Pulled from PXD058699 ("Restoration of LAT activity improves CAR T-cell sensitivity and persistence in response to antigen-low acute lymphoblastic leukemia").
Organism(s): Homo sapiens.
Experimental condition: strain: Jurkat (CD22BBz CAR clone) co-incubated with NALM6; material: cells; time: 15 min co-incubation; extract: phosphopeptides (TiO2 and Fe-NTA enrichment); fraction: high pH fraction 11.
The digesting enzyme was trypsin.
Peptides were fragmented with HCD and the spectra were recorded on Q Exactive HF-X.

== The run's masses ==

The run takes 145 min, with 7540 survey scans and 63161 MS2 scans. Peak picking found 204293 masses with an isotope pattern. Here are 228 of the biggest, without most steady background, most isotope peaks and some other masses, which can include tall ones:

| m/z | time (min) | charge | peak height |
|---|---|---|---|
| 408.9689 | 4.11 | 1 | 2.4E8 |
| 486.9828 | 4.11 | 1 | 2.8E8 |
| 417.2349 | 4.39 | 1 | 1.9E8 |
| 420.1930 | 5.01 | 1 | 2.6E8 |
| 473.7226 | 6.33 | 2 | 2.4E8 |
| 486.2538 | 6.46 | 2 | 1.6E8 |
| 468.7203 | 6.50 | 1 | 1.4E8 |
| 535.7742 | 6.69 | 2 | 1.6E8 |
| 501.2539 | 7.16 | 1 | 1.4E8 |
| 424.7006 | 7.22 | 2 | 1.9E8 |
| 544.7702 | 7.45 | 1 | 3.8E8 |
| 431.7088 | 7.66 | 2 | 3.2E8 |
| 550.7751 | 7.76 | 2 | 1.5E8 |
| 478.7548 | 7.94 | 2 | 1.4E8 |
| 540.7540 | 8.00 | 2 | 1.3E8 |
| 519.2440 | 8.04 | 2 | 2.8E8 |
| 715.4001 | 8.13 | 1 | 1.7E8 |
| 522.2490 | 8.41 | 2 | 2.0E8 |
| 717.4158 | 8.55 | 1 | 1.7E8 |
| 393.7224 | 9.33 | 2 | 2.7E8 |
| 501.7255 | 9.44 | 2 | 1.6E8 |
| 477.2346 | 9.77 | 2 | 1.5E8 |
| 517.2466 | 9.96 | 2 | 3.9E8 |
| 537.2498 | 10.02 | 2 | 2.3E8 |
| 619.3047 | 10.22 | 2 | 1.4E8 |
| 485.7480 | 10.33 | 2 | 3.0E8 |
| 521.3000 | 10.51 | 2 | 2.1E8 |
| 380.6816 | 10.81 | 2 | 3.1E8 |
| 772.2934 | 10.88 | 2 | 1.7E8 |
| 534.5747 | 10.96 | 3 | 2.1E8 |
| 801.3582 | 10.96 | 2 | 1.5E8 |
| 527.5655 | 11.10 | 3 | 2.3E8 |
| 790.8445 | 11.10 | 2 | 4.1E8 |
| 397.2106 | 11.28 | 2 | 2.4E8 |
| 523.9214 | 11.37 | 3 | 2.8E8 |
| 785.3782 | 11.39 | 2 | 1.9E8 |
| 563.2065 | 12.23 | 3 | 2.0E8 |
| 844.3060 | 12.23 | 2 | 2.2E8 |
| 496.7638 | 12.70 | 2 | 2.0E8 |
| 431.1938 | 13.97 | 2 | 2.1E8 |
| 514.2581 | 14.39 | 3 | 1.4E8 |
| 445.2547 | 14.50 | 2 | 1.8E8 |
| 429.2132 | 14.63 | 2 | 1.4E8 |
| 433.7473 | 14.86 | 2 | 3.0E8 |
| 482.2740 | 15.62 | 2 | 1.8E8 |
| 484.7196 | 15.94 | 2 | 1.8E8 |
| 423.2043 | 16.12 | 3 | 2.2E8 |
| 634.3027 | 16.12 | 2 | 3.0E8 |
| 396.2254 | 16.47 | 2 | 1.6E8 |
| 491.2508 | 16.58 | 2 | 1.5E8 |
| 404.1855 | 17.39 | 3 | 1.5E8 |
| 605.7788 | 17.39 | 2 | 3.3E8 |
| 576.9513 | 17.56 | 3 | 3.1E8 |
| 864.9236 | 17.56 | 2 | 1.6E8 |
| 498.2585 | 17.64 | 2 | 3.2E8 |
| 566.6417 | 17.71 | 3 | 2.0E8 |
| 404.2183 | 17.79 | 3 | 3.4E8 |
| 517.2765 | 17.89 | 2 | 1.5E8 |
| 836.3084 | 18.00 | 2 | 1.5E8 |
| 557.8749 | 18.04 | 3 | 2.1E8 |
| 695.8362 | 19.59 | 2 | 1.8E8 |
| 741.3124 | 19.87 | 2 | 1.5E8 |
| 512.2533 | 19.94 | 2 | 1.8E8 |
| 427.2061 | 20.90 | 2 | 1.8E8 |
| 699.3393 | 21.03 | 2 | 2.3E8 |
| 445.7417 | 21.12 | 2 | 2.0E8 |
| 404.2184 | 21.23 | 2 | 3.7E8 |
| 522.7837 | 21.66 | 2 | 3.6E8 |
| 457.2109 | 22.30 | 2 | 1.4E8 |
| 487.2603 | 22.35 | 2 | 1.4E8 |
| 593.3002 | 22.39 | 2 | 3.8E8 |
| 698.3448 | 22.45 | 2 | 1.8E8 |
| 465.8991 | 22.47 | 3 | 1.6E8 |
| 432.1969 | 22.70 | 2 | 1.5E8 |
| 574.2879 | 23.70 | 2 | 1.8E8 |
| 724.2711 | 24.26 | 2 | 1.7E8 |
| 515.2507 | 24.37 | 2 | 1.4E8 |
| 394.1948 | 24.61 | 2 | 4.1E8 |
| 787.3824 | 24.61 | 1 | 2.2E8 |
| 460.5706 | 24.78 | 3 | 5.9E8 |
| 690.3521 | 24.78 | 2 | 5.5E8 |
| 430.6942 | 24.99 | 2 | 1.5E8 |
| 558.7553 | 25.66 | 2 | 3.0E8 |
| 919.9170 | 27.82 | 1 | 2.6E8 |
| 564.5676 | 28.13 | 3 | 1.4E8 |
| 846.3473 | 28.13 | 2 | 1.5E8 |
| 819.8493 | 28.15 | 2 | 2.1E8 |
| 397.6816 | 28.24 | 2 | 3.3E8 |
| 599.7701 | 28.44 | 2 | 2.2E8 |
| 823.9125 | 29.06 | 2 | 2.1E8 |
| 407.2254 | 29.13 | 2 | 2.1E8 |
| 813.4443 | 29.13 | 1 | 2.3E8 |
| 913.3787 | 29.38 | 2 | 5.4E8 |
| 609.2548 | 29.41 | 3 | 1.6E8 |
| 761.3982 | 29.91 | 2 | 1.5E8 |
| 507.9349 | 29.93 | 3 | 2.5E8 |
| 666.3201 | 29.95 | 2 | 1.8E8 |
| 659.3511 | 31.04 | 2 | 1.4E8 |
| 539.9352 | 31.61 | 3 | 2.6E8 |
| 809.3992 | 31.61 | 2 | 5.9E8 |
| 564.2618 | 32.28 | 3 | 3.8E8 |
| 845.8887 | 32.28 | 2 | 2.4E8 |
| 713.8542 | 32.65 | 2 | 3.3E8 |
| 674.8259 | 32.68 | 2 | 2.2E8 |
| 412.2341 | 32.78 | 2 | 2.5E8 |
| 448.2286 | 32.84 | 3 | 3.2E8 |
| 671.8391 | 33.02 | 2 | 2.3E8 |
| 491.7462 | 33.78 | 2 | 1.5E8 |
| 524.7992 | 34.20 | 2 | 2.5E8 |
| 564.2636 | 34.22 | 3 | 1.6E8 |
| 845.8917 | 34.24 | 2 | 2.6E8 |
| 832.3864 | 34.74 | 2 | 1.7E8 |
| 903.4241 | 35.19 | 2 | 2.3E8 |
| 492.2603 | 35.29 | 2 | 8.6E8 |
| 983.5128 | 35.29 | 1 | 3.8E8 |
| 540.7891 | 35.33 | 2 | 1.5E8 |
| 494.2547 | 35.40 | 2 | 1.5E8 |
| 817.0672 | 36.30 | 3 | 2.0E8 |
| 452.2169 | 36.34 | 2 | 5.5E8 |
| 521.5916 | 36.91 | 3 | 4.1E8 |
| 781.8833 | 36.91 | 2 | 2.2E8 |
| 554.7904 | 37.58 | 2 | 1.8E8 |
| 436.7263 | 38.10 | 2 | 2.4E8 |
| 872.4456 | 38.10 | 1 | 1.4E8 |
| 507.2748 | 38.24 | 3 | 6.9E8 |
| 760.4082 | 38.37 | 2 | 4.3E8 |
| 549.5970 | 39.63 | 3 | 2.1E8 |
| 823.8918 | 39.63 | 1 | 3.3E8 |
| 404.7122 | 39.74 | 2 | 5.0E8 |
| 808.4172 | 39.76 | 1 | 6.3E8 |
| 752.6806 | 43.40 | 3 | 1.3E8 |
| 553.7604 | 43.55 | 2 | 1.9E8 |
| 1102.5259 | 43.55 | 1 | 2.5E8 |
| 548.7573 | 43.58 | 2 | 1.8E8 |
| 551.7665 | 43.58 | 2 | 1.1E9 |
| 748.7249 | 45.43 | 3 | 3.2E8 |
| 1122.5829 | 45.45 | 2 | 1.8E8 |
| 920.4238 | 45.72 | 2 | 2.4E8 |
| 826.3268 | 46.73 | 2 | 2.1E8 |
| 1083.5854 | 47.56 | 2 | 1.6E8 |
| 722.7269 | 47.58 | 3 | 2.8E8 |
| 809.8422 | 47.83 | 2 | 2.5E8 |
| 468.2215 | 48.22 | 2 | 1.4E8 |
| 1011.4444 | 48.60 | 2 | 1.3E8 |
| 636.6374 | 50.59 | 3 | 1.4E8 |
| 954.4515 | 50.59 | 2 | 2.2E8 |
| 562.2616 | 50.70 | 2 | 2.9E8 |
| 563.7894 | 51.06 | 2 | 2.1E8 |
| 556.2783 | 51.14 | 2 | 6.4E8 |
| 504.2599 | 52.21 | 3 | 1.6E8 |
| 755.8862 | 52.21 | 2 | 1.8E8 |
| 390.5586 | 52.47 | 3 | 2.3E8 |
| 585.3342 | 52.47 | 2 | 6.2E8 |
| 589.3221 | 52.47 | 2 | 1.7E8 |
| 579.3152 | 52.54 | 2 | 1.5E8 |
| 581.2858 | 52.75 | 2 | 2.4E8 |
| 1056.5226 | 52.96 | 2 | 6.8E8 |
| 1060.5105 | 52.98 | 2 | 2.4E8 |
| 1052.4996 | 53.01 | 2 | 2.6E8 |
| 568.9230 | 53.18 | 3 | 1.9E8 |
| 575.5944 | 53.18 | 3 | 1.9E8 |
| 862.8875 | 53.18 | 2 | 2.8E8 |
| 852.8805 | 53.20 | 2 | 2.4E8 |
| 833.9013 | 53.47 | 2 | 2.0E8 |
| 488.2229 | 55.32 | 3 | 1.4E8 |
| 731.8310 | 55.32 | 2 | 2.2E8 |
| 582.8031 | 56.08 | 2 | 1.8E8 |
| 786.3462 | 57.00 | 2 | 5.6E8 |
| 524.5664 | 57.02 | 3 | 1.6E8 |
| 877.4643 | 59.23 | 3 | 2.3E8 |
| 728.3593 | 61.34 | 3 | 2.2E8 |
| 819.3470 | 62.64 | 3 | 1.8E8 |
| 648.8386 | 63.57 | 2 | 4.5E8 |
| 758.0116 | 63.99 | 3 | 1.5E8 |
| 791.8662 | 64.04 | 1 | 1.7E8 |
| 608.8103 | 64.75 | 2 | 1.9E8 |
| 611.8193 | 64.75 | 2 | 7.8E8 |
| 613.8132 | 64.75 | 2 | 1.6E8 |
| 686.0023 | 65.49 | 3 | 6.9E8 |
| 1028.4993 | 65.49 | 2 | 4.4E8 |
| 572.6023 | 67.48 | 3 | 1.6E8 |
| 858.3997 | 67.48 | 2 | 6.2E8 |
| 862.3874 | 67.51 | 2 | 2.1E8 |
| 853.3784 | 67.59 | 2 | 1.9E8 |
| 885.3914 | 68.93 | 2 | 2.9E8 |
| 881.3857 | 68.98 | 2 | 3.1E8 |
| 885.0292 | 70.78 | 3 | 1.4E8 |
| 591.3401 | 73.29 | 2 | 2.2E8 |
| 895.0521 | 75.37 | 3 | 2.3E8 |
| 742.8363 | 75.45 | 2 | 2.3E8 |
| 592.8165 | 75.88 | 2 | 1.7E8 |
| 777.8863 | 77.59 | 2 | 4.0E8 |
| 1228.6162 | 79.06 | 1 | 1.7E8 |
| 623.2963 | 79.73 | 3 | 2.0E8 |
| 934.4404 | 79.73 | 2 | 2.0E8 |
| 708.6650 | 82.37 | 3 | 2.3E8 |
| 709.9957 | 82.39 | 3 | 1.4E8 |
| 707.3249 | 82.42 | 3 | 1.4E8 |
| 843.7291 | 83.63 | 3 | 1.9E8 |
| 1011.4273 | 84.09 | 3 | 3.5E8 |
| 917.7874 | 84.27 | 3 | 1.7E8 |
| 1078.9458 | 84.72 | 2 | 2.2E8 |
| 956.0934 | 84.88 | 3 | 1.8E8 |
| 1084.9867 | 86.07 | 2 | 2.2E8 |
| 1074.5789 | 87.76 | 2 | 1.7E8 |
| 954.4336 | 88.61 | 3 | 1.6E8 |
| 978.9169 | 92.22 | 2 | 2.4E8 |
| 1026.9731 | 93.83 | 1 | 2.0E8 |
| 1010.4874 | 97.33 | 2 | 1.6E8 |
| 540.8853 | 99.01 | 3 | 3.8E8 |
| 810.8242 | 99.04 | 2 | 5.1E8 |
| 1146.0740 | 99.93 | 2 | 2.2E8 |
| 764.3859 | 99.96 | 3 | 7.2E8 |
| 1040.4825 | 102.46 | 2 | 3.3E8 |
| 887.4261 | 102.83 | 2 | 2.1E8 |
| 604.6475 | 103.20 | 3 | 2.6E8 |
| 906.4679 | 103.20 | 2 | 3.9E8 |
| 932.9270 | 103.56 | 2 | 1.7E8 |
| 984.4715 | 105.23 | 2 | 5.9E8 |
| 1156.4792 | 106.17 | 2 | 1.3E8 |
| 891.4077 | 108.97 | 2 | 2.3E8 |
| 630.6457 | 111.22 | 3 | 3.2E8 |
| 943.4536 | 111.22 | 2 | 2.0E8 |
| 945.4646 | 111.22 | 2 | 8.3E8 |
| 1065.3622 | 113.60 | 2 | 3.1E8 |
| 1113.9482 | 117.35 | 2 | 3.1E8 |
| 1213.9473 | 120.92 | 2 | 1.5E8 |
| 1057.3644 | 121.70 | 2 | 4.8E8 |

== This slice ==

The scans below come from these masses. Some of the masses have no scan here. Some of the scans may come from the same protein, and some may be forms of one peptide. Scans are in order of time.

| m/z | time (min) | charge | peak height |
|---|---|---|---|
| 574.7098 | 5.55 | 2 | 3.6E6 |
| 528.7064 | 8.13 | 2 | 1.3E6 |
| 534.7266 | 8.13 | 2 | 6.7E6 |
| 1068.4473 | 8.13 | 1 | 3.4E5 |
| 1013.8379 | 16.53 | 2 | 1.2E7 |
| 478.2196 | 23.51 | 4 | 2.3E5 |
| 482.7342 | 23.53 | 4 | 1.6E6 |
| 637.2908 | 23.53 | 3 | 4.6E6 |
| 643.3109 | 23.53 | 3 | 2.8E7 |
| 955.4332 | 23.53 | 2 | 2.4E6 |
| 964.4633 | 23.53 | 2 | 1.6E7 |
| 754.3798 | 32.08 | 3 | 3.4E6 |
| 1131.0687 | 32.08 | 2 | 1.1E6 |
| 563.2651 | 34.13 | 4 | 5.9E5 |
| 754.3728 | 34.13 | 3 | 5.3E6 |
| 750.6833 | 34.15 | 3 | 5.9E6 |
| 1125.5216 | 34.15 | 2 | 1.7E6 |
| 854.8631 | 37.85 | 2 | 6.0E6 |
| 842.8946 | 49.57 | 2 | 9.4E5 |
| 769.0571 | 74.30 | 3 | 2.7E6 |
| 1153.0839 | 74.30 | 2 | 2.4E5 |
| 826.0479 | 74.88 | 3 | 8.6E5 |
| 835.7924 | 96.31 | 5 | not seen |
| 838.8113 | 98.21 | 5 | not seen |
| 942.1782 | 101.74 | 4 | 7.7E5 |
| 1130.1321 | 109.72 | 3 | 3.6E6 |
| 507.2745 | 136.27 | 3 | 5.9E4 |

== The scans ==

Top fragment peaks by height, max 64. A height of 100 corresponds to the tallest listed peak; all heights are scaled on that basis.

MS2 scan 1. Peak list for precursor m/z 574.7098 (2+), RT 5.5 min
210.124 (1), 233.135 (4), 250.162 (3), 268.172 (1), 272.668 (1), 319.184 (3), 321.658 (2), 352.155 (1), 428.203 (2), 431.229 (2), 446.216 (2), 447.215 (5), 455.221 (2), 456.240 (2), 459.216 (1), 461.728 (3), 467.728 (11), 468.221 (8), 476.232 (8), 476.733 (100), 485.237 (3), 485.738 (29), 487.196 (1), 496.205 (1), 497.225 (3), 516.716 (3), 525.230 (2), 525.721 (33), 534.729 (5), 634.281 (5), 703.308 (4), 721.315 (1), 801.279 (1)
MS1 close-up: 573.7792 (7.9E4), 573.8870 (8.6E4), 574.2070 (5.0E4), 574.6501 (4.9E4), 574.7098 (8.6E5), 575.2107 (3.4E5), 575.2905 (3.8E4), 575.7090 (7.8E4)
First choice: SR[Label:13C(6)]S[Phospho]HS[Phospho]C[Carbamidomethyl]SR[Label:13C(6)] (0.80); alternatively S[Phospho]R[Label:13C(6)]SHS[Phospho]C[Carbamidomethyl]SR[Label:13C(6)] (0.10)
The site of the modification is ambiguous.
Source protein: NF-kappa-B-activating protein (NKAP, Q8N5F7)
Peak annotations (best match):
268.172,y(2) +SR[Label:13C(6)]
428.203,y(3) +C[Carbamidomethyl]
250.162,b(2) +SR[Label:13C(6)]
497.225,y(4)-H3PO4
634.281,y(5)-H3PO4
801.279,y(6)-H3PO4
233.135,b(2)-NH3
319.184,b(3)-H3PO4
456.240,b(4)-H3PO4
525.721,parent-H3PO4(2+)

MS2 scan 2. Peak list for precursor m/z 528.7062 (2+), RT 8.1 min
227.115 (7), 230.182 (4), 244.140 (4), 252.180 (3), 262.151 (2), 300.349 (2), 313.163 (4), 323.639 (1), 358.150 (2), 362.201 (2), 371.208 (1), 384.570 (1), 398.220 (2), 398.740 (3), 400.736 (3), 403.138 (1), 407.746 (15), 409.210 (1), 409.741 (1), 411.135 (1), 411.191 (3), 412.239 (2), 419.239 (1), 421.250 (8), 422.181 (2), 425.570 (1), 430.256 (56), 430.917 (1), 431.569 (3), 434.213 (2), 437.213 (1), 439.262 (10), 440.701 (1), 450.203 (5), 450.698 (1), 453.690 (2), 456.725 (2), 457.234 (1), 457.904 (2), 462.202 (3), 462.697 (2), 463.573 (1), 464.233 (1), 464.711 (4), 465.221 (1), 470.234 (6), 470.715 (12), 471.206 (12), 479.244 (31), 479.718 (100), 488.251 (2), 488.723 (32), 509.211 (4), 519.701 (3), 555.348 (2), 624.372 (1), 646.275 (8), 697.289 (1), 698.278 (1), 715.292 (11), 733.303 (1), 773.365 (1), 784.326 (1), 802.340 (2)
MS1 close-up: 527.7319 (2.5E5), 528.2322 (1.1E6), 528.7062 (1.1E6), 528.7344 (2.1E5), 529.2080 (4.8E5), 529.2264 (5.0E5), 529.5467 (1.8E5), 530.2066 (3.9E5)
First choice: SRS[Phospho]HSC[Carbamidomethyl]SR (0.85); alternatively S[Phospho]RSHSC[Carbamidomethyl]SR (0.10)
The site of the modification is ambiguous.
Source protein: NF-kappa-B-activating protein (NKAP, Q8N5F7)
Peak annotations (best match):
262.151,y(2) +SR
422.181,y(3) +C[Carbamidomethyl]
509.211,y(4) +S
646.275,y(5) +H
323.639,y(5)(2+)
244.140,b(2) +SR
411.135,b(3) +S[Phospho]
715.292,y(6)-H3PO4
358.150,y(6)-H3PO4(2+)
227.115,b(2)-NH3
313.163,b(3)-H3PO4
697.289,b(6)-H3PO4
479.718,parent-H3PO4(2+)
519.701,parent-H2O(2+)

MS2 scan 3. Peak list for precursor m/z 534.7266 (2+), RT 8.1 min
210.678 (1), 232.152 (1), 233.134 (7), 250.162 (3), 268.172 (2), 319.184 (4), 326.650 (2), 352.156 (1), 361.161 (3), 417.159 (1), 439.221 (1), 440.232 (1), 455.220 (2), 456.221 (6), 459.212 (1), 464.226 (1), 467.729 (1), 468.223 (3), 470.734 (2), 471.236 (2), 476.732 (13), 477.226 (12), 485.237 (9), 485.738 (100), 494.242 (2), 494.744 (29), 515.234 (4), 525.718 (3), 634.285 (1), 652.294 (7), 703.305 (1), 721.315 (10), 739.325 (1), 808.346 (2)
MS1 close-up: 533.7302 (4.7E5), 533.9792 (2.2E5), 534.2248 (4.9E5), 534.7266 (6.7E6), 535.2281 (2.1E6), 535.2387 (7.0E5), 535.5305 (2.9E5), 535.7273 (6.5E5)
First choice: SR[Label:13C(6)]S[Phospho]HSC[Carbamidomethyl]SR[Label:13C(6)] (0.90); alternatively S[Phospho]R[Label:13C(6)]SHSC[Carbamidomethyl]SR[Label:13C(6)] (0.10)
The site of the modification is ambiguous.
Source protein: NF-kappa-B-activating protein (NKAP, Q8N5F7)
Peak annotations (best match):
268.172,y(2) +SR[Label:13C(6)]
515.234,y(4) +SC[Carbamidomethyl]
652.294,y(5) +H
326.650,y(5)(2+)
250.162,b(2) +SR[Label:13C(6)]
417.159,b(3) +S[Phospho]
634.285,y(5)-H2O
721.315,y(6)-H3PO4
361.161,y(6)-H3PO4(2+)
232.152,b(2)-H2O
233.134,b(2)-NH3
319.184,b(3)-H3PO4
703.305,b(6)-H3PO4
352.156,b(6)-H3PO4(2+)
485.738,parent-H3PO4(2+)
525.718,parent-H2O(2+)

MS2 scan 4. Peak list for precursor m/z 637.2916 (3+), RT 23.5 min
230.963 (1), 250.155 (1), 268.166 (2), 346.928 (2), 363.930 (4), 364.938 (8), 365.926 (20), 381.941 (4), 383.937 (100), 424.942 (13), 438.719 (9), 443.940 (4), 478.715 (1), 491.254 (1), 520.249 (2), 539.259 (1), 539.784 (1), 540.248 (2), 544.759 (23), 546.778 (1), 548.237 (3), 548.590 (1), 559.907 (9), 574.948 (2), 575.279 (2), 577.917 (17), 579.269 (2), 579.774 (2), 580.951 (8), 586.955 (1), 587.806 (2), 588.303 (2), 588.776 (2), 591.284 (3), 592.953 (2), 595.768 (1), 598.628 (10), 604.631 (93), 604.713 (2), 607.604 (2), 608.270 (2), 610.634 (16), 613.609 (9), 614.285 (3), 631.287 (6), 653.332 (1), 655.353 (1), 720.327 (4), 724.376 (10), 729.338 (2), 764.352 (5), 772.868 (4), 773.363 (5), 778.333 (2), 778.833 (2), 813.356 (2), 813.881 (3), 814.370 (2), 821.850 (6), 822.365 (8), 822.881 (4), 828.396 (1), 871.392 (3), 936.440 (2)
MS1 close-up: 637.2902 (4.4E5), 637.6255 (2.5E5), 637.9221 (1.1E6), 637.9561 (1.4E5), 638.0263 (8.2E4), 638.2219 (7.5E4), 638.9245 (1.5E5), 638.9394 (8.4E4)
First choice: APVSGSRS[Phospho]PDREASGSGGR (0.99)
Source protein: NF-kappa-B-activating protein (NKAP, Q8N5F7)
Peak annotations:
520.249,y(6)
591.284,y(7) +A
720.327,y(8) +E
438.719,y(9)(2+) +R
544.759,y(11)(2+) +PD
778.333,y(15)(2+)
821.850,y(16)(2+) +S
548.237,y(16)(3+)
871.392,y(17)(2+) +V
613.609,y(18)(3+) +P
268.166,b(3) +APV
655.353,b(7)
595.768,b(11)(2+)
579.269,y(12)-H3PO4(2+)
772.868,y(16)-H3PO4(2+)
250.155,b(3)-H2O
724.376,b(8)-H3PO4
546.778,b(11)-H3PO4(2+)
604.631,parent-H3PO4(3+)
631.287,parent-H2O(3+)
579.774,y(12)-H3PO4(2+) isotope
773.363,y(16)-H3PO4(2+) isotope
778.833,y(15)(2+) isotope

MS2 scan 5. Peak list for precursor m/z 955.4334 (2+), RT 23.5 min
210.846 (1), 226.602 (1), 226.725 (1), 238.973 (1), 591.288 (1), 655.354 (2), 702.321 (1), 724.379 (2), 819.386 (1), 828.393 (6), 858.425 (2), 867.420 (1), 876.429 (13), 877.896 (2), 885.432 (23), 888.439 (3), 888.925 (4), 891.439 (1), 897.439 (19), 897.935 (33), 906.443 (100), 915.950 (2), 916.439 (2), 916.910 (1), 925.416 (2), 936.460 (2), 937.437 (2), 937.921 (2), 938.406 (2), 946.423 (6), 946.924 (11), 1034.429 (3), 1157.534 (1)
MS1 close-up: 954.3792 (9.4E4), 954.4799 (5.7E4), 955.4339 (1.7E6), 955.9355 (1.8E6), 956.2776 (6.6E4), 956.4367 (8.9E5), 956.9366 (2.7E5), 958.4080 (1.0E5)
First choice: APVSGSRS[Phospho]PDREASGSGGR (0.90)
Source protein: NF-kappa-B-activating protein (NKAP, Q8N5F7)
Peak annotations:
591.288,y(7)
876.429,y(9) +RE
655.354,b(7)
1034.429,b(10) +S[Phospho]PD
702.321,y(8)-H2O
858.425,y(9)-H2O
1157.534,y(12)-H3PO4
724.379,b(8)-H3PO4
936.460,b(10)-H3PO4
819.386,b(18)-H3PO4(2+)
906.443,parent-H3PO4(2+)
946.423,parent-H2O(2+)
946.924,parent-NH3(2+)

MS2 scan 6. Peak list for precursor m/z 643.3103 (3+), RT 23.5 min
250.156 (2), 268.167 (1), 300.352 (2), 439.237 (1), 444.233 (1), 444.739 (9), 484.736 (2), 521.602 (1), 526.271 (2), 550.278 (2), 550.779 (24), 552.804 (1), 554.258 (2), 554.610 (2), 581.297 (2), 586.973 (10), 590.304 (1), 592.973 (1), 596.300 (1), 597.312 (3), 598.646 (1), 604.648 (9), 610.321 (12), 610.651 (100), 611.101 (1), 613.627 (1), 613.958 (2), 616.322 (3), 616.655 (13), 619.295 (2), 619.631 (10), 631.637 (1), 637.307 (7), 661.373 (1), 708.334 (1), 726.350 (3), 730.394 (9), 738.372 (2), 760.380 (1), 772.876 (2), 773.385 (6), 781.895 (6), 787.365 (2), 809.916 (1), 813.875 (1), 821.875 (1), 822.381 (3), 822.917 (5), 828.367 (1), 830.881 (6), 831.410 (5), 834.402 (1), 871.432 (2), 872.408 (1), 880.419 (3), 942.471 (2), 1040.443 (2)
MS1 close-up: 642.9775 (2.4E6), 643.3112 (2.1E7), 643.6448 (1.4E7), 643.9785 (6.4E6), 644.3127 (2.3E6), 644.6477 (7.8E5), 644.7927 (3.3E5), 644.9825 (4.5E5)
Compared with scan 4, this peptide measures about 18.06 Da heavier. The peaks in common include scan 4's b(3). Shifted by that mass, divided by the ion's charge: scan 4's y(15)(2+) to 787.365, y(16)(2+) to 830.881, y(16)(3+) to 554.258, y(17)(2+) to 880.419, y(18)(3+) to 619.631.
First choice: APVSGSR[Label:13C(6)]S[Phospho]PDR[Label:13C(6)]EASGSGGR[Label:13C(6)] (0.98)
Source protein: NF-kappa-B-activating protein (NKAP, Q8N5F7)
Peak annotations:
439.237,y(5)
526.271,y(6) +S
597.312,y(7) +A
726.350,y(8) +E
444.739,y(9)(2+) +R[Label:13C(6)]
550.779,y(11)(2+) +PD
787.365,y(15)(2+)
830.881,y(16)(2+) +S
554.258,y(16)(3+)
880.419,y(17)(2+) +V
619.631,y(18)(3+) +P
268.167,b(3) +APV
661.373,b(7)
828.367,b(8) +S[Phospho]
1040.443,b(10) +PD
708.334,y(8)-H2O
871.432,y(9)-NH3
738.372,y(15)-H3PO4(2+)
781.895,y(16)-H3PO4(2+)
821.875,y(16)-H2O(2+)
822.381,y(16)-NH3(2+)
250.156,b(3)-H2O
730.394,b(8)-H3PO4
942.471,b(10)-H3PO4
552.804,b(11)-H3PO4(2+)
610.651,parent-H3PO4(3+)
637.307,parent-H2O(3+)

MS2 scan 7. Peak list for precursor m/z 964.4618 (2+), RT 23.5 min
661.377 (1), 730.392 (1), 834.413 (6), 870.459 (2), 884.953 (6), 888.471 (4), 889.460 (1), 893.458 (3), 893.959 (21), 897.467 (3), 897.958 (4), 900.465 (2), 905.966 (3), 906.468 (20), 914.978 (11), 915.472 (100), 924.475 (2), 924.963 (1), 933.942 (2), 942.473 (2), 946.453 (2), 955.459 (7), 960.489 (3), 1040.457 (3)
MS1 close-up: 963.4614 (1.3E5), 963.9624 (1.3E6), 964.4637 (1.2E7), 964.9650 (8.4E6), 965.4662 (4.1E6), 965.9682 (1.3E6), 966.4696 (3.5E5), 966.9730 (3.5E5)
First choice: APVSGSR[Label:13C(6)]S[Phospho]PDR[Label:13C(6)]EASGSGGR[Label:13C(6)] (0.55)
Source protein: NF-kappa-B-activating protein (NKAP, Q8N5F7), if the peptide is right
Peak annotations:
888.471,y(9)
661.377,b(7)
1040.457,b(10) +S[Phospho]PD
870.459,y(9)-H2O
730.392,b(8)-H3PO4
942.473,b(10)-H3PO4
915.472,parent-H3PO4(2+)
955.459,parent-H2O(2+)

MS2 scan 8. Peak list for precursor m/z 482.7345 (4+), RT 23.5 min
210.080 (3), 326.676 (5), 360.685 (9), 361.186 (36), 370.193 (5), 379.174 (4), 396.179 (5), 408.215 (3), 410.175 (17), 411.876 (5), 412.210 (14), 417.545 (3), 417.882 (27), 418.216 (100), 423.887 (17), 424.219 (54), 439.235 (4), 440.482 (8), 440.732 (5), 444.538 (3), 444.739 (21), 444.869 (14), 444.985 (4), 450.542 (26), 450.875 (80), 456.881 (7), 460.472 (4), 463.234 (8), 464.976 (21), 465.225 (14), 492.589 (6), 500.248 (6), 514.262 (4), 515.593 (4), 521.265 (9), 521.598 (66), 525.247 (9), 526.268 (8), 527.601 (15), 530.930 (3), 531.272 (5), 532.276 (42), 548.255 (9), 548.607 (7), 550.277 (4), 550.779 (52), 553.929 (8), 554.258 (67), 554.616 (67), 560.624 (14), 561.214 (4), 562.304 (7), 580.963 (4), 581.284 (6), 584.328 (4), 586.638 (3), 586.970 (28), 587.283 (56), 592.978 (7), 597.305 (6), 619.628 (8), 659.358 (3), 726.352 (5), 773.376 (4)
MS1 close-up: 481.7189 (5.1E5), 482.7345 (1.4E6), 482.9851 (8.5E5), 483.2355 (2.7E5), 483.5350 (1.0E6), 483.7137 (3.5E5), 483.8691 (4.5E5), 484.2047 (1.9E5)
The same neutral mass as scan 6, at another charge and at about the same time. Recurring here: that scan's y(5), y(6), y(7), y(8), y(9)(2+), y(11)(2+), y(16)(3+) and y(18)(3+).
First choice: APVSGSR[Label:13C(6)]S[Phospho]PDR[Label:13C(6)]EASGSGGR[Label:13C(6)] (0.50); alternatively APVS[Phospho]GSR[Label:13C(6)]SPDR[Label:13C(6)]EASGSGGR[Label:13C(6)] (0.25); alternatively APVSGS[Phospho]R[Label:13C(6)]SPDR[Label:13C(6)]EASGSGGR[Label:13C(6)] (0.20)
The site of the modification is ambiguous.
Source protein: NF-kappa-B-activating protein (NKAP, Q8N5F7)
Peak annotations (best match):
439.235,y(5)
526.268,y(6) +S
597.305,y(7) +A
726.352,y(8) +E
444.739,y(9)(2+) +R[Label:13C(6)]
550.779,y(11)(2+) +PD
525.247,y(15)(3+)
554.258,y(16)(3+) +S
587.283,y(17)(3+) +V
619.628,y(18)(3+) +P
464.976,y(18)(4+)
465.225,y(18)(4+) isotope

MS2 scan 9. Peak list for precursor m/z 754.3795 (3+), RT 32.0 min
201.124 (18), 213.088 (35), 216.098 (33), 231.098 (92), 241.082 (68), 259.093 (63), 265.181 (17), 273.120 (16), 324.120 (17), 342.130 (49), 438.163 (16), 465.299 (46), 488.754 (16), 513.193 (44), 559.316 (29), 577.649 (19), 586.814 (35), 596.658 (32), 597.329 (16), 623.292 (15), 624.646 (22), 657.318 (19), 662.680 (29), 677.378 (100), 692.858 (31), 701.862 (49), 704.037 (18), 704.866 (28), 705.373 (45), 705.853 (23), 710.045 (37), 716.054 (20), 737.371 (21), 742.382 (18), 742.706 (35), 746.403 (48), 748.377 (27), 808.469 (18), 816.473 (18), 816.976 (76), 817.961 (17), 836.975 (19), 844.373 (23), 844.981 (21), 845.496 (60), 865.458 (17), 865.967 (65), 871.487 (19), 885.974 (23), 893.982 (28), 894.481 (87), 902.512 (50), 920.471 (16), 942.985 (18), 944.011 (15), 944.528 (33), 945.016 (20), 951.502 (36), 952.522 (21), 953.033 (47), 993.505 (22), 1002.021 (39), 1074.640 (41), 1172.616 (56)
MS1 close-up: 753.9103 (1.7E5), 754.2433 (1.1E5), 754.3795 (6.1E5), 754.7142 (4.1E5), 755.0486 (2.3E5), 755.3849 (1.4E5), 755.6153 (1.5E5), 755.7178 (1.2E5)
First choice: EETNGPSNQK[Label:2H(4)]PVK[Label:2H(4)]S[Phospho]PDNSIK[Label:2H(4)] (0.90)
Source protein: REST corepressor 1 (RCOR1, Q9UKL0)
Peak annotations:
465.299,y(4)
677.378,y(6) +PD
844.373,y(7) +S[Phospho]
488.754,y(8)(2+) +K[Label:2H(4)]
1172.616,y(10) +PV
586.814,y(10)(2+)
865.967,y(15)(2+)
894.481,y(16)(2+) +G
951.502,y(17)(2+) +N
1002.021,y(18)(2+) +T
259.093,b(2) +EE
746.403,y(7)-H3PO4
1074.640,y(10)-H3PO4
816.976,y(15)-H3PO4(2+)
845.496,y(16)-H3PO4(2+)
885.974,y(16)-NH3(2+)
902.512,y(17)-H3PO4(2+)
942.985,y(17)-NH3(2+)
953.033,y(18)-H3PO4(2+)
993.505,y(18)-NH3(2+)
241.082,b(2)-H2O
342.130,b(3)-H2O
513.193,b(5)-H2O
231.098,a(2)
748.377,parent-H2O(3+)
201.124,internal SI
213.088,internal PD
216.098,internal TN
273.120,internal TNG
559.316,internal PSNQK[Label:2H(4)]

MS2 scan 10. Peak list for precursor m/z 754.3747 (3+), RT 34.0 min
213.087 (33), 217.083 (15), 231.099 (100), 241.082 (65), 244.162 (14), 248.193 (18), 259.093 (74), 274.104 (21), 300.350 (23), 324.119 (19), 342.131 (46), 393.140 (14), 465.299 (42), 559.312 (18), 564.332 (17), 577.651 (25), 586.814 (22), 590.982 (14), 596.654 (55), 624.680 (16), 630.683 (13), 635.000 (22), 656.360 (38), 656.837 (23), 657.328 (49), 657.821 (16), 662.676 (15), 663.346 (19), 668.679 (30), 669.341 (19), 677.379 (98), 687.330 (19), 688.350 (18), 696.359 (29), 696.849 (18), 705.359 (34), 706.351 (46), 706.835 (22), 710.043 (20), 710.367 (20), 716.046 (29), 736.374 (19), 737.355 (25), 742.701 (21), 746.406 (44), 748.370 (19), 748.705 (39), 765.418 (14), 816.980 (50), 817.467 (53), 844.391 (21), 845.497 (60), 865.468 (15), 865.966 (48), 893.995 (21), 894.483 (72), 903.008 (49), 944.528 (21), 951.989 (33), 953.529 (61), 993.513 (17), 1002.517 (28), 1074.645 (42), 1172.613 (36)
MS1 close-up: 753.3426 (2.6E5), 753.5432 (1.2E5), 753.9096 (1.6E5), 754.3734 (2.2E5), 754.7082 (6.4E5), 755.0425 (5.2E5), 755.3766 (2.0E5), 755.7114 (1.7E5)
Same precursor as scan 9, but 2 min later. The peaks in common include scan 9's b(2), y(4), y(6), y(10), y(10)(2+), y(15)(2+) and y(16)(2+).
First choice: EETNGPSNQK[Label:2H(4)]PVK[Label:2H(4)]S[Phospho]PDNSIK[Label:2H(4)] (0.90)
Source protein: REST corepressor 1 (RCOR1, Q9UKL0)
Peak annotations:
465.299,y(4)
677.379,y(6) +PD
1172.613,y(10)
586.814,y(10)(2+)
865.966,y(15)(2+)
894.483,y(16)(2+) +G
259.093,b(2) +EE
746.406,y(7)-H3PO4
1074.645,y(10)-H3PO4
765.418,y(13)-NH3(2+)
816.980,y(15)-H3PO4(2+)
845.497,y(16)-H3PO4(2+)
993.513,y(18)-NH3(2+)
241.082,b(2)-H2O
342.131,b(3)-H2O
231.099,a(2)
748.370,parent-H2O(3+)
748.705,parent-NH3(3+)
213.087,internal PD
559.312,internal PSNQK[Label:2H(4)]

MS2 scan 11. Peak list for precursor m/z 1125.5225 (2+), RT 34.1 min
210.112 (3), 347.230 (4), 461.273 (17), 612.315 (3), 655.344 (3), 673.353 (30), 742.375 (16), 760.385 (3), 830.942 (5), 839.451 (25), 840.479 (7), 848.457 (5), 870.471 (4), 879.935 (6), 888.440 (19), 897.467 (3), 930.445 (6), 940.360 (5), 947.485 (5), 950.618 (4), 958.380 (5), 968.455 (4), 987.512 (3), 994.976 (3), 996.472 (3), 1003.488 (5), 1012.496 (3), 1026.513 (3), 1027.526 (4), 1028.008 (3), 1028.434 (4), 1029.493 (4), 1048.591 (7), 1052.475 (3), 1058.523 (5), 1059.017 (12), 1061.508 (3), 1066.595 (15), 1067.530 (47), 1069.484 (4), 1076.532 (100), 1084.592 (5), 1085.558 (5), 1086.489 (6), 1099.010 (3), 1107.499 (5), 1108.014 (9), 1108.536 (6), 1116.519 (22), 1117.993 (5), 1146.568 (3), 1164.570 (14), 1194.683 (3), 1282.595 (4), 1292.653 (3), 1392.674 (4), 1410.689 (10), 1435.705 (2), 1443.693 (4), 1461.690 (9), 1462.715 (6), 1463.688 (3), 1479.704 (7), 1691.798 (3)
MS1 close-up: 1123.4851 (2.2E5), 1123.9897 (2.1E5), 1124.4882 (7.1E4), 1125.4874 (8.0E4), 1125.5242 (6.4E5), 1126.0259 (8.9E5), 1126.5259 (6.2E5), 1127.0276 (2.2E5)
First choice: EETN[Deamidated]GPSNQKPVKS[Phospho]PDNSIK (0.90)
Source protein: REST corepressor 1 (RCOR1, Q9UKL0)
Peak annotations:
347.230,y(3) +SIK
461.273,y(4) +N
673.353,y(6) +PD
968.455,y(8) +KS[Phospho]
1164.570,y(10) +PV
1292.653,y(11) +K
888.440,y(16)(2+)
996.472,y(18)(2+) +TN[Deamidated]
958.380,b(9)
1282.595,b(12) +KPV
1410.689,b(13) +K
1052.475,b(19)(2+)
655.344,y(6)-H2O
742.375,y(7)-H3PO4
870.471,y(8)-H3PO4
1066.595,y(10)-H3PO4
1146.568,y(10)-H2O
1194.683,y(11)-H3PO4
839.451,y(16)-H3PO4(2+)
879.935,y(16)-NH3(2+)
947.485,y(18)-H3PO4(2+)
940.360,b(9)-H2O
1392.674,b(13)-H2O
1479.704,b(14)-H3PO4
1691.798,b(16)-H3PO4
1003.488,b(19)-H3PO4(2+)
1076.532,parent-H3PO4(2+)
1116.519,parent-H2O(2+)

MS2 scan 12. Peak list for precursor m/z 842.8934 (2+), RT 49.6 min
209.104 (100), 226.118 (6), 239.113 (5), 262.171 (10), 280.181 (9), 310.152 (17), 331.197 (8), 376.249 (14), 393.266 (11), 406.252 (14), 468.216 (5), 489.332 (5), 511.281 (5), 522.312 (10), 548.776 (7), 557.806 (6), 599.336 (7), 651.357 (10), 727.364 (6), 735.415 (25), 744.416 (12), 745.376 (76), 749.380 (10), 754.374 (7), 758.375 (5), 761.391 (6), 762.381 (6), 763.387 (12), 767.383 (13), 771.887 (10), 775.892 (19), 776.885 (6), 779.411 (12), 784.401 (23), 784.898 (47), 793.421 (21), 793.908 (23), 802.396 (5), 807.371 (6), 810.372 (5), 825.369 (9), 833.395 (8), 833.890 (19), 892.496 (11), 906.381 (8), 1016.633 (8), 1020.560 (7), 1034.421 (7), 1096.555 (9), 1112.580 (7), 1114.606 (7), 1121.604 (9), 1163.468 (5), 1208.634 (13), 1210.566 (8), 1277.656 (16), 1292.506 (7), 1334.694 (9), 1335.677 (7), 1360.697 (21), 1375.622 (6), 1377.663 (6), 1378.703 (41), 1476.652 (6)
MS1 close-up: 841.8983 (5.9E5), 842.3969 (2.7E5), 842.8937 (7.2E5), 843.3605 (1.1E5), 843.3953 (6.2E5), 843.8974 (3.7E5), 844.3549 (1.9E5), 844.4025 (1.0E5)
First choice: AHTS[Phospho]STQLQEELEK[Label:2H(4)] (0.95)
Source protein: SEC23-interacting protein (SEC23IP, Q9Y6Y8)
Peak annotations:
280.181,y(2) +EK[Label:2H(4)]
393.266,y(3) +L
522.312,y(4) +E
651.357,y(5) +E
779.411,y(6) +Q
892.496,y(7) +L
1020.560,y(8) +Q
1121.604,y(9) +T
1208.634,y(10) +S
1375.622,y(11) +S[Phospho]
1476.652,y(12) +T
807.371,y(13)(2+) +H
209.104,b(2) +AH
310.152,b(3) +T
906.381,b(8)
1034.421,b(9) +Q
1163.468,b(10) +E
1292.506,b(11) +E
262.171,y(2)-H2O
761.391,y(6)-H2O
762.381,y(6)-NH3
1277.656,y(11)-H3PO4
1378.703,y(12)-H3PO4
758.375,y(13)-H3PO4(2+)
793.908,parent-H3PO4(2+)
833.890,parent-H2O(2+)
239.113,internal HT

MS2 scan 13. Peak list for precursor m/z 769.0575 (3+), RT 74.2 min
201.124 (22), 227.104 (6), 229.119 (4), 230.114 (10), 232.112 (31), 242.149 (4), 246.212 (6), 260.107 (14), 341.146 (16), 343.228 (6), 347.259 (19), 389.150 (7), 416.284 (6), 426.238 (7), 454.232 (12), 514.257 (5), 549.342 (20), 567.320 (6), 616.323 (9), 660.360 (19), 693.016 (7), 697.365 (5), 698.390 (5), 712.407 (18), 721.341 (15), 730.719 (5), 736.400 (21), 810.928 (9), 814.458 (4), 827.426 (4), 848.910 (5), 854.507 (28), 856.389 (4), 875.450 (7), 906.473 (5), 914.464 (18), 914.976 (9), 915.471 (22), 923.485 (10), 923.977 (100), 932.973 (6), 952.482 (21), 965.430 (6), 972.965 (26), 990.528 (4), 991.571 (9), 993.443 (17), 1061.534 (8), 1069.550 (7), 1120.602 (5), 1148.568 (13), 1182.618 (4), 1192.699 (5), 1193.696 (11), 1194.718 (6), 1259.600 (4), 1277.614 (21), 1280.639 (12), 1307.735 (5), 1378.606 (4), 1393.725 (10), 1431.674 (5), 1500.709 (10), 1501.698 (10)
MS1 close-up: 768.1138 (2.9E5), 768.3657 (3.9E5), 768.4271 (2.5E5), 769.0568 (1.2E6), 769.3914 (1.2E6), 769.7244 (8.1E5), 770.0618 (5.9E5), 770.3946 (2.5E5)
First choice: DLK[Label:2H(4)]PENILC[Carbamidomethyl]EHPNQVS[Phospho]PVK[Label:2H(4)] (0.99)
Source protein: MAP kinase-interacting serine/threonine-protein kinase 2 (MKNK2, Q9HBH9)
Peak annotations:
347.259,y(3) +PVK[Label:2H(4)]
514.257,y(4) +S[Phospho]
952.482,y(8)
1378.606,y(11) +C[Carbamidomethyl]EH
972.965,y(16)(2+)
693.016,y(17)(3+) +K[Label:2H(4)]
229.119,b(2) +DL
814.458,b(7)
416.284,y(4)-H3PO4
854.507,y(8)-H3PO4
991.571,y(9)-H3PO4
1120.602,y(10)-H3PO4
1280.639,y(11)-H3PO4
1393.725,y(12)-H3PO4
697.365,y(12)-H3PO4(2+)
810.928,y(14)-H3PO4(2+)
875.450,y(15)-H3PO4(2+)
923.977,y(16)-H3PO4(2+)
343.228,b(3)-H2O
201.124,a(2)
736.400,parent-H3PO4(3+)
227.104,internal PE
246.212,internal LK[Label:2H(4)]
341.146,internal PEN
454.232,internal PENI

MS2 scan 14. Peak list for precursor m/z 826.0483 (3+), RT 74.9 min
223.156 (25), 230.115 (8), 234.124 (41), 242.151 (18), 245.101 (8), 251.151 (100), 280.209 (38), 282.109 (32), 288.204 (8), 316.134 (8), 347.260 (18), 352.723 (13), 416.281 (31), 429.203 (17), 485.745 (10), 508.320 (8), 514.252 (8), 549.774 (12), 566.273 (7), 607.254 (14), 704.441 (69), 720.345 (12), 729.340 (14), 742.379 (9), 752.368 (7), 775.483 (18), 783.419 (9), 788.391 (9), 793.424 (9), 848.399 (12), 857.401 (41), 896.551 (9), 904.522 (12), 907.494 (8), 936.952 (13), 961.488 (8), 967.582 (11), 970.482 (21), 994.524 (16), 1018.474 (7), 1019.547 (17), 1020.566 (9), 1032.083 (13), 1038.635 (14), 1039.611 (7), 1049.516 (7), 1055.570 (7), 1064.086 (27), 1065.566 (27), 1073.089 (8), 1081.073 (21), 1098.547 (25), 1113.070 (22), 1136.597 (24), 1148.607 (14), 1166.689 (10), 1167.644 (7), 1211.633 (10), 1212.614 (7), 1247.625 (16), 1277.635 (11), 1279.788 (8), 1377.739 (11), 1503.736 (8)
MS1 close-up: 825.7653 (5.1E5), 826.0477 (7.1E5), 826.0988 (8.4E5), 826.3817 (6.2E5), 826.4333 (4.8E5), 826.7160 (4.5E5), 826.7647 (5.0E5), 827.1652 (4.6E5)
First choice: S[Phospho]PDNSIK[Label:2H(4)]M[Oxidation]PEEEDEAPVLDVR[Label:13C(6)] (0.90); alternatively SPDNS[Phospho]IK[Label:2H(4)]M[Oxidation]PEEEDEAPVLDVR[Label:13C(6)] (0.10)
The site of the modification is ambiguous.
Source protein: REST corepressor 1 (RCOR1, Q9UKL0)
Peak annotations (best match):
280.209,y(2) +VR[Label:13C(6)]
508.320,y(4) +LD
704.441,y(6) +PV
352.723,y(6)(2+)
775.483,y(7) +A
904.522,y(8) +E
1019.547,y(9) +D
1277.635,y(11) +EE
1503.736,y(13) +PE
752.368,y(13)(2+)
282.109,b(3)-H3PO4

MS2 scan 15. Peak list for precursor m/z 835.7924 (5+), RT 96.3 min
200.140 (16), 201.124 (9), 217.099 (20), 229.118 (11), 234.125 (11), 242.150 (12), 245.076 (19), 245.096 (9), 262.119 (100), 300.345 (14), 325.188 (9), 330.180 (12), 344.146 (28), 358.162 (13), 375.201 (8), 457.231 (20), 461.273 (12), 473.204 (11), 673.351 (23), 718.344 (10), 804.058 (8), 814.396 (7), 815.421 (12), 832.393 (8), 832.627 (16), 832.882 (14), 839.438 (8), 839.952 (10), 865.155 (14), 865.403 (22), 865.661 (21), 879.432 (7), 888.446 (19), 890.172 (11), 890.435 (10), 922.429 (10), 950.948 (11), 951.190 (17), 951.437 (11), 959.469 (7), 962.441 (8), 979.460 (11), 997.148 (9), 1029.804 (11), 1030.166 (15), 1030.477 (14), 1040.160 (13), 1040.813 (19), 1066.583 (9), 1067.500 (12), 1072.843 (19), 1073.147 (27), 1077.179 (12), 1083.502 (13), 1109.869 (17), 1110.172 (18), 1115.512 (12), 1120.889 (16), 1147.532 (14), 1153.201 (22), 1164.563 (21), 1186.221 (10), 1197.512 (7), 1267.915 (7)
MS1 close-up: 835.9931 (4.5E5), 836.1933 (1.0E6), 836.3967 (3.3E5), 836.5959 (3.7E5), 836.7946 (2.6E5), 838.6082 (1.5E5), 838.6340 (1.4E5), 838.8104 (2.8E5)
Against scan 11, this peptide measures about 1924.90 Da heavier. The peaks in common include that scan's y(4), y(6), y(10) and y(16)(2+).
First choice: FNIDEVLQEWEAEHGKEETN[Deamidated]GPSNQKPVKS[Phospho]PDNSIK (0.80); alternatively FNIDEVLQEWEAEHGKEETNGPSN[Deamidated]QKPVKS[Phospho]PDNSIK (0.05)
Source protein: REST corepressor 1 (RCOR1, Q9UKL0)
Peak annotations (best match):
461.273,y(4)
673.351,y(6) +PD
1067.500,y(9) +VKS[Phospho]
1164.563,y(10) +P
888.446,y(16)(2+)
1029.804,y(27)(3+)
1115.512,y(29)(3+) +QE
1153.201,y(30)(3+) +L
1186.221,y(31)(3+) +V
262.119,b(2) +FN
375.201,b(3) +I
718.344,b(6) +DEV
959.469,b(8) +LQ
1066.583,y(10)-H3PO4
1147.532,y(10)-NH3
839.438,y(16)-H3PO4(2+)
879.432,y(16)-H2O(2+)
245.096,b(2)-NH3
473.204,b(4)-NH3
814.396,b(7)-NH3
1083.502,b(18)-H2O(2+)
234.125,a(2)
832.393,parent-NH3(5+)
344.146,internal DEV
358.162,internal IDE
457.231,internal IDEV

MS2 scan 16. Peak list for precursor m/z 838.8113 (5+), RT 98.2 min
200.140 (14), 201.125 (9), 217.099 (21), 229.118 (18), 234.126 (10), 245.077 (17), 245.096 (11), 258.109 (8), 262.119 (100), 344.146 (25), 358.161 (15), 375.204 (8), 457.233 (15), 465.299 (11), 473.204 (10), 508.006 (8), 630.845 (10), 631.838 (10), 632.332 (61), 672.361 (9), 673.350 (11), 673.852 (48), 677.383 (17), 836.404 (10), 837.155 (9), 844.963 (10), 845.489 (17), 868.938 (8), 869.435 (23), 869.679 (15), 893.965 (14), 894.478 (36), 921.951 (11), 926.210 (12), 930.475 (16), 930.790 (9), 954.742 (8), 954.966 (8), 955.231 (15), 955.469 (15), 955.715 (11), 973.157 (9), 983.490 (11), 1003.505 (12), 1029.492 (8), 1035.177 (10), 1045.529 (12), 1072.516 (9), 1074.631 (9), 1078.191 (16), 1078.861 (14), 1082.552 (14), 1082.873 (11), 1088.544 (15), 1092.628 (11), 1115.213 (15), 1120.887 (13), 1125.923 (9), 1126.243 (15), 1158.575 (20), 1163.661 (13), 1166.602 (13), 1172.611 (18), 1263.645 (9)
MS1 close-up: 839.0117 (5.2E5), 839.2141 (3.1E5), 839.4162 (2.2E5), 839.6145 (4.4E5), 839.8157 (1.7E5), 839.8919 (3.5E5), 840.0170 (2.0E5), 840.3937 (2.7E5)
Against scan 9, this peptide measures about 1928.90 Da heavier. Recurring here: scan 9's y(4), y(6), y(10) and y(16)(2+).
First choice: FNIDEVLQEWEAEHGK[Label:2H(4)]EETNGPSNQK[Label:2H(4)]PVK[Label:2H(4)]S[Phospho]PDNSIK[Label:2H(4)] (0.60)
Source protein: REST corepressor 1 (RCOR1, Q9UKL0), if the peptide is right
Peak annotations:
465.299,y(4)
677.383,y(6) +PD
1172.611,y(10)
894.478,y(16)(2+)
262.119,b(2) +FN
375.204,b(3) +I
1074.631,y(10)-H3PO4
845.489,y(16)-H3PO4(2+)
245.096,b(2)-NH3
473.204,b(4)-NH3
234.126,a(2)
344.146,internal DEV
358.161,internal IDE
457.233,internal IDEV

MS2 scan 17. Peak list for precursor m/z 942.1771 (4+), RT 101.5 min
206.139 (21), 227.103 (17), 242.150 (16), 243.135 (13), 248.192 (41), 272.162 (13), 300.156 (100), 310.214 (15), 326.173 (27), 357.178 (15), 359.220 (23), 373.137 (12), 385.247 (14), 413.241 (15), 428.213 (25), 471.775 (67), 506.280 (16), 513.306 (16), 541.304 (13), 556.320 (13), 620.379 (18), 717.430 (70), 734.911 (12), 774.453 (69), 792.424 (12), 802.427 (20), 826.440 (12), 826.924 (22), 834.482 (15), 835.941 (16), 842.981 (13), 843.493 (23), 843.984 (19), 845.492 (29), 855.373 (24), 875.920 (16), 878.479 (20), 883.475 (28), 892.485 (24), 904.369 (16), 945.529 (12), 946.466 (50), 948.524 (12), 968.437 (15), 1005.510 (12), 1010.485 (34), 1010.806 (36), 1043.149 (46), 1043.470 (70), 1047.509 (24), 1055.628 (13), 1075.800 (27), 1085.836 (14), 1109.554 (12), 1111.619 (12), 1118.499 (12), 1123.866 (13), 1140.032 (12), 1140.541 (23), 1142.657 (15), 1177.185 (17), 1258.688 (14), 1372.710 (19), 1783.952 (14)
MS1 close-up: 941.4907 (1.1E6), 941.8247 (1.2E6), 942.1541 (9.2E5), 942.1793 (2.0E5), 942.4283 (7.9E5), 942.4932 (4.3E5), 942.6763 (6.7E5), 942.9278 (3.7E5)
First choice: IGELGAPEVWGLS[Phospho]PK[Label:2H(4)]NPEPDS[Phospho]DEHTPVEDEEPK[Label:2H(4)] (0.75); alternatively IGELGAPEVWGLS[Phospho]PK[Label:2H(4)]NPEPDSDEHT[Phospho]PVEDEEPK[Label:2H(4)] (0.15)
The site of the modification is ambiguous.
Source protein: NF-kappa-B-activating protein (NKAP, Q8N5F7)
Peak annotations (best match):
248.192,y(2) +PK[Label:2H(4)]
506.280,y(4) +EE
946.466,y(8)
1047.509,y(9) +T
904.369,y(15)(2+)
1075.800,y(27)(3+)
1118.499,y(29)(3+) +GA
300.156,b(3) +IGE
413.241,b(4) +L
541.304,b(6) +GA
1109.554,b(11)
359.220,y(3)-H2O
855.373,y(15)-H3PO4(2+)
968.437,y(17)-H3PO4(2+)
1140.032,y(20)-H3PO4(2+)
272.162,a(3)
385.247,a(4)
513.306,a(6)
242.150,internal LGA
326.173,internal PEV
357.178,internal GELG
1140.541,y(20)-H3PO4(2+) isotope

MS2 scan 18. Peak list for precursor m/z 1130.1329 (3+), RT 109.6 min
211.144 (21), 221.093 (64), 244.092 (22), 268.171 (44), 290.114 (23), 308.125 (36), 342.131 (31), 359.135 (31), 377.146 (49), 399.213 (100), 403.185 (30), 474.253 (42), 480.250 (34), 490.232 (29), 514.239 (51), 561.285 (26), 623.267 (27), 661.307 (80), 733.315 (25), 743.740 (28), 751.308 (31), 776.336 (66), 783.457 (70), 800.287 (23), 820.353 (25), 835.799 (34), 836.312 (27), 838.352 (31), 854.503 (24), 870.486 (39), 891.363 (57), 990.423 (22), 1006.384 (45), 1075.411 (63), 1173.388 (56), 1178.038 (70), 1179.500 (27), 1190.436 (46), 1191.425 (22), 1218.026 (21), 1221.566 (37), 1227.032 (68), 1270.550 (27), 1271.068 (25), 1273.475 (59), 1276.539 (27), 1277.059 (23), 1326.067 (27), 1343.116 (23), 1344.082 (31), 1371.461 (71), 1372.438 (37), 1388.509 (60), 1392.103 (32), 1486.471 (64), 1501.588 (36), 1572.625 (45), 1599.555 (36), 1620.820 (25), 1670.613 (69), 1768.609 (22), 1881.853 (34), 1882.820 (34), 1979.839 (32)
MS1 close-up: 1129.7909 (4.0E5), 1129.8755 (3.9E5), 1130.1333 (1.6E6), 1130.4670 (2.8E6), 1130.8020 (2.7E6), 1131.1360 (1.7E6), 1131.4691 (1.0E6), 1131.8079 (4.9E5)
First choice: GYSSLDQSPDEK[Label:2H(4)]PLVALDT[Phospho]DS[Phospho]DDDFDMSR[Label:13C(6)] (0.99)
Source protein: Protein FAM219A (FAM219A, Q8IW50)
Peak annotations:
268.171,y(2) +SR[Label:13C(6)]
399.213,y(3) +M
514.239,y(4) +D
661.307,y(5) +F
776.336,y(6) +D
891.363,y(7) +D
1006.384,y(8) +D
1173.388,y(9) +S[Phospho]
221.093,b(2) +GY
308.125,b(3) +S
623.267,b(6) +SLD
838.352,b(8) +QS
1620.820,b(15)
1075.411,y(9)-H3PO4
1190.436,y(10)-H3PO4
1371.461,y(11)-H3PO4
1486.471,y(12)-H3PO4
743.740,y(12)-H3PO4(2+)
1599.555,y(13)-H3PO4
800.287,y(13)-H3PO4(2+)
1670.613,y(14)-H3PO4
835.799,y(14)-H3PO4(2+)
1227.032,y(21)-H3PO4(2+)
1270.550,y(22)-H3PO4(2+)
1392.103,y(24)-H3PO4(2+)
290.114,b(3)-H2O
377.146,b(4)-H2O
490.232,b(5)-H2O
733.315,b(7)-H2O
820.353,b(8)-H2O
211.144,internal PL
244.092,internal DQ
342.131,internal PDE
403.185,internal SSLD
474.253,internal PDEK[Label:2H(4)]

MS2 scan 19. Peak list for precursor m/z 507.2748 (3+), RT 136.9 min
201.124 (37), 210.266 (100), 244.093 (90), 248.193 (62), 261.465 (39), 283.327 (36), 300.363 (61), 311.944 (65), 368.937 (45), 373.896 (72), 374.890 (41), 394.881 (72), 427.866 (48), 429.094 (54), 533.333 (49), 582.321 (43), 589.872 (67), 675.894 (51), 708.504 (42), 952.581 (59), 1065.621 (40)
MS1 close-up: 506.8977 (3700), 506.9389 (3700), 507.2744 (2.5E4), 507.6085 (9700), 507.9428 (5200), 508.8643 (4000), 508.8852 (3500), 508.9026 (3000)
First choice: unidentified

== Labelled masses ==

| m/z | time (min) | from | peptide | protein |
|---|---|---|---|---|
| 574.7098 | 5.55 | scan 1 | SR[Label:13C(6)]S[Phospho]HS[Phospho]C[Carbamidomethyl]SR[Label:13C(6)] (site uncertain) | NKAP |
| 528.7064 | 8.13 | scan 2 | SRS[Phospho]HSC[Carbamidomethyl]SR (site uncertain) | NKAP |
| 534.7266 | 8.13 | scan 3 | SR[Label:13C(6)]S[Phospho]HSC[Carbamidomethyl]SR[Label:13C(6)] (site uncertain) | NKAP |
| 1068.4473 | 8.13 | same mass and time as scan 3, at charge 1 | SR[Label:13C(6)]S[Phospho]HSC[Carbamidomethyl]SR[Label:13C(6)] (site uncertain) | NKAP |
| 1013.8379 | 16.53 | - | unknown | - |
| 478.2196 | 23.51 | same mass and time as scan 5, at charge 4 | APVSGSRS[Phospho]PDREASGSGGR | NKAP |
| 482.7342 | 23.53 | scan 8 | APVSGSR[Label:13C(6)]S[Phospho]PDR[Label:13C(6)]EASGSGGR[Label:13C(6)] (site uncertain) | NKAP |
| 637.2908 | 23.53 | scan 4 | APVSGSRS[Phospho]PDREASGSGGR | NKAP |
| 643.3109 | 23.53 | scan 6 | APVSGSR[Label:13C(6)]S[Phospho]PDR[Label:13C(6)]EASGSGGR[Label:13C(6)] | NKAP |
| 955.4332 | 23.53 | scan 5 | APVSGSRS[Phospho]PDREASGSGGR | NKAP |
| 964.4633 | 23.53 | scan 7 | APVSGSR[Label:13C(6)]S[Phospho]PDR[Label:13C(6)]EASGSGGR[Label:13C(6)] (uncertain) | NKAP, if the peptide is right |
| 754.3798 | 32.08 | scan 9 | EETNGPSNQK[Label:2H(4)]PVK[Label:2H(4)]S[Phospho]PDNSIK[Label:2H(4)] | RCOR1 |
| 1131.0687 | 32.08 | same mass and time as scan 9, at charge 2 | EETNGPSNQK[Label:2H(4)]PVK[Label:2H(4)]S[Phospho]PDNSIK[Label:2H(4)] | RCOR1 |
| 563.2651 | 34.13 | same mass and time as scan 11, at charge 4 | EETN[Deamidated]GPSNQKPVKS[Phospho]PDNSIK | RCOR1 |
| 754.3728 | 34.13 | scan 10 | EETNGPSNQK[Label:2H(4)]PVK[Label:2H(4)]S[Phospho]PDNSIK[Label:2H(4)] | RCOR1 |
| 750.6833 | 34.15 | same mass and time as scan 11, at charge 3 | EETN[Deamidated]GPSNQKPVKS[Phospho]PDNSIK | RCOR1 |
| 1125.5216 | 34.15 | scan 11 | EETN[Deamidated]GPSNQKPVKS[Phospho]PDNSIK | RCOR1 |
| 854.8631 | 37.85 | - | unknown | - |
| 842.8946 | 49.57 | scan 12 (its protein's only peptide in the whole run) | AHTS[Phospho]STQLQEELEK[Label:2H(4)] | SEC23IP (rests on one peptide) |
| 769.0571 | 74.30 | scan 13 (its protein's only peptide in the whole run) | DLK[Label:2H(4)]PENILC[Carbamidomethyl]EHPNQVS[Phospho]PVK[Label:2H(4)] | MKNK2 (rests on one peptide) |
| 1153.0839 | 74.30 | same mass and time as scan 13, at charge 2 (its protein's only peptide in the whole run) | DLK[Label:2H(4)]PENILC[Carbamidomethyl]EHPNQVS[Phospho]PVK[Label:2H(4)] | MKNK2 (rests on one peptide) |
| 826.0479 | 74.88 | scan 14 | S[Phospho]PDNSIK[Label:2H(4)]M[Oxidation]PEEEDEAPVLDVR[Label:13C(6)] (site uncertain) | RCOR1 |
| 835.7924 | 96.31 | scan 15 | FNIDEVLQEWEAEHGKEETN[Deamidated]GPSNQKPVKS[Phospho]PDNSIK (uncertain) | RCOR1 |
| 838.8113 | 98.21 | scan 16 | FNIDEVLQEWEAEHGK[Label:2H(4)]EETNGPSNQK[Label:2H(4)]PVK[Label:2H(4)]S[Phospho]PDNSIK[Label:2H(4)] (uncertain) | RCOR1, if the peptide is right |
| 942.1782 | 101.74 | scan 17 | IGELGAPEVWGLS[Phospho]PK[Label:2H(4)]NPEPDS[Phospho]DEHTPVEDEEPK[Label:2H(4)] (site uncertain) | NKAP |
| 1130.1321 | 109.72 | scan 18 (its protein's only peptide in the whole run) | GYSSLDQSPDEK[Label:2H(4)]PLVALDT[Phospho]DS[Phospho]DDDFDMSR[Label:13C(6)] | FAM219A (rests on one peptide) |
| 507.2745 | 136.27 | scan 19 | unknown | - |

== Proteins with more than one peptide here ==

- Scans 1, 2, 3, 4, 5, 6, 8 and 17: 3 peptides of NF-kappa-B-activating protein (NKAP, Q8N5F7). These scans cover residues 2-20, 42-49 and 137-169 of its 415 residues. Scan 7 may belong here too.
- Scans 9, 10, 11, 14 and 15: 3 peptides of REST corepressor 1 (RCOR1, Q9UKL0). These scans cover residues 431-480 of its 485 residues. Scan 16 may belong here too.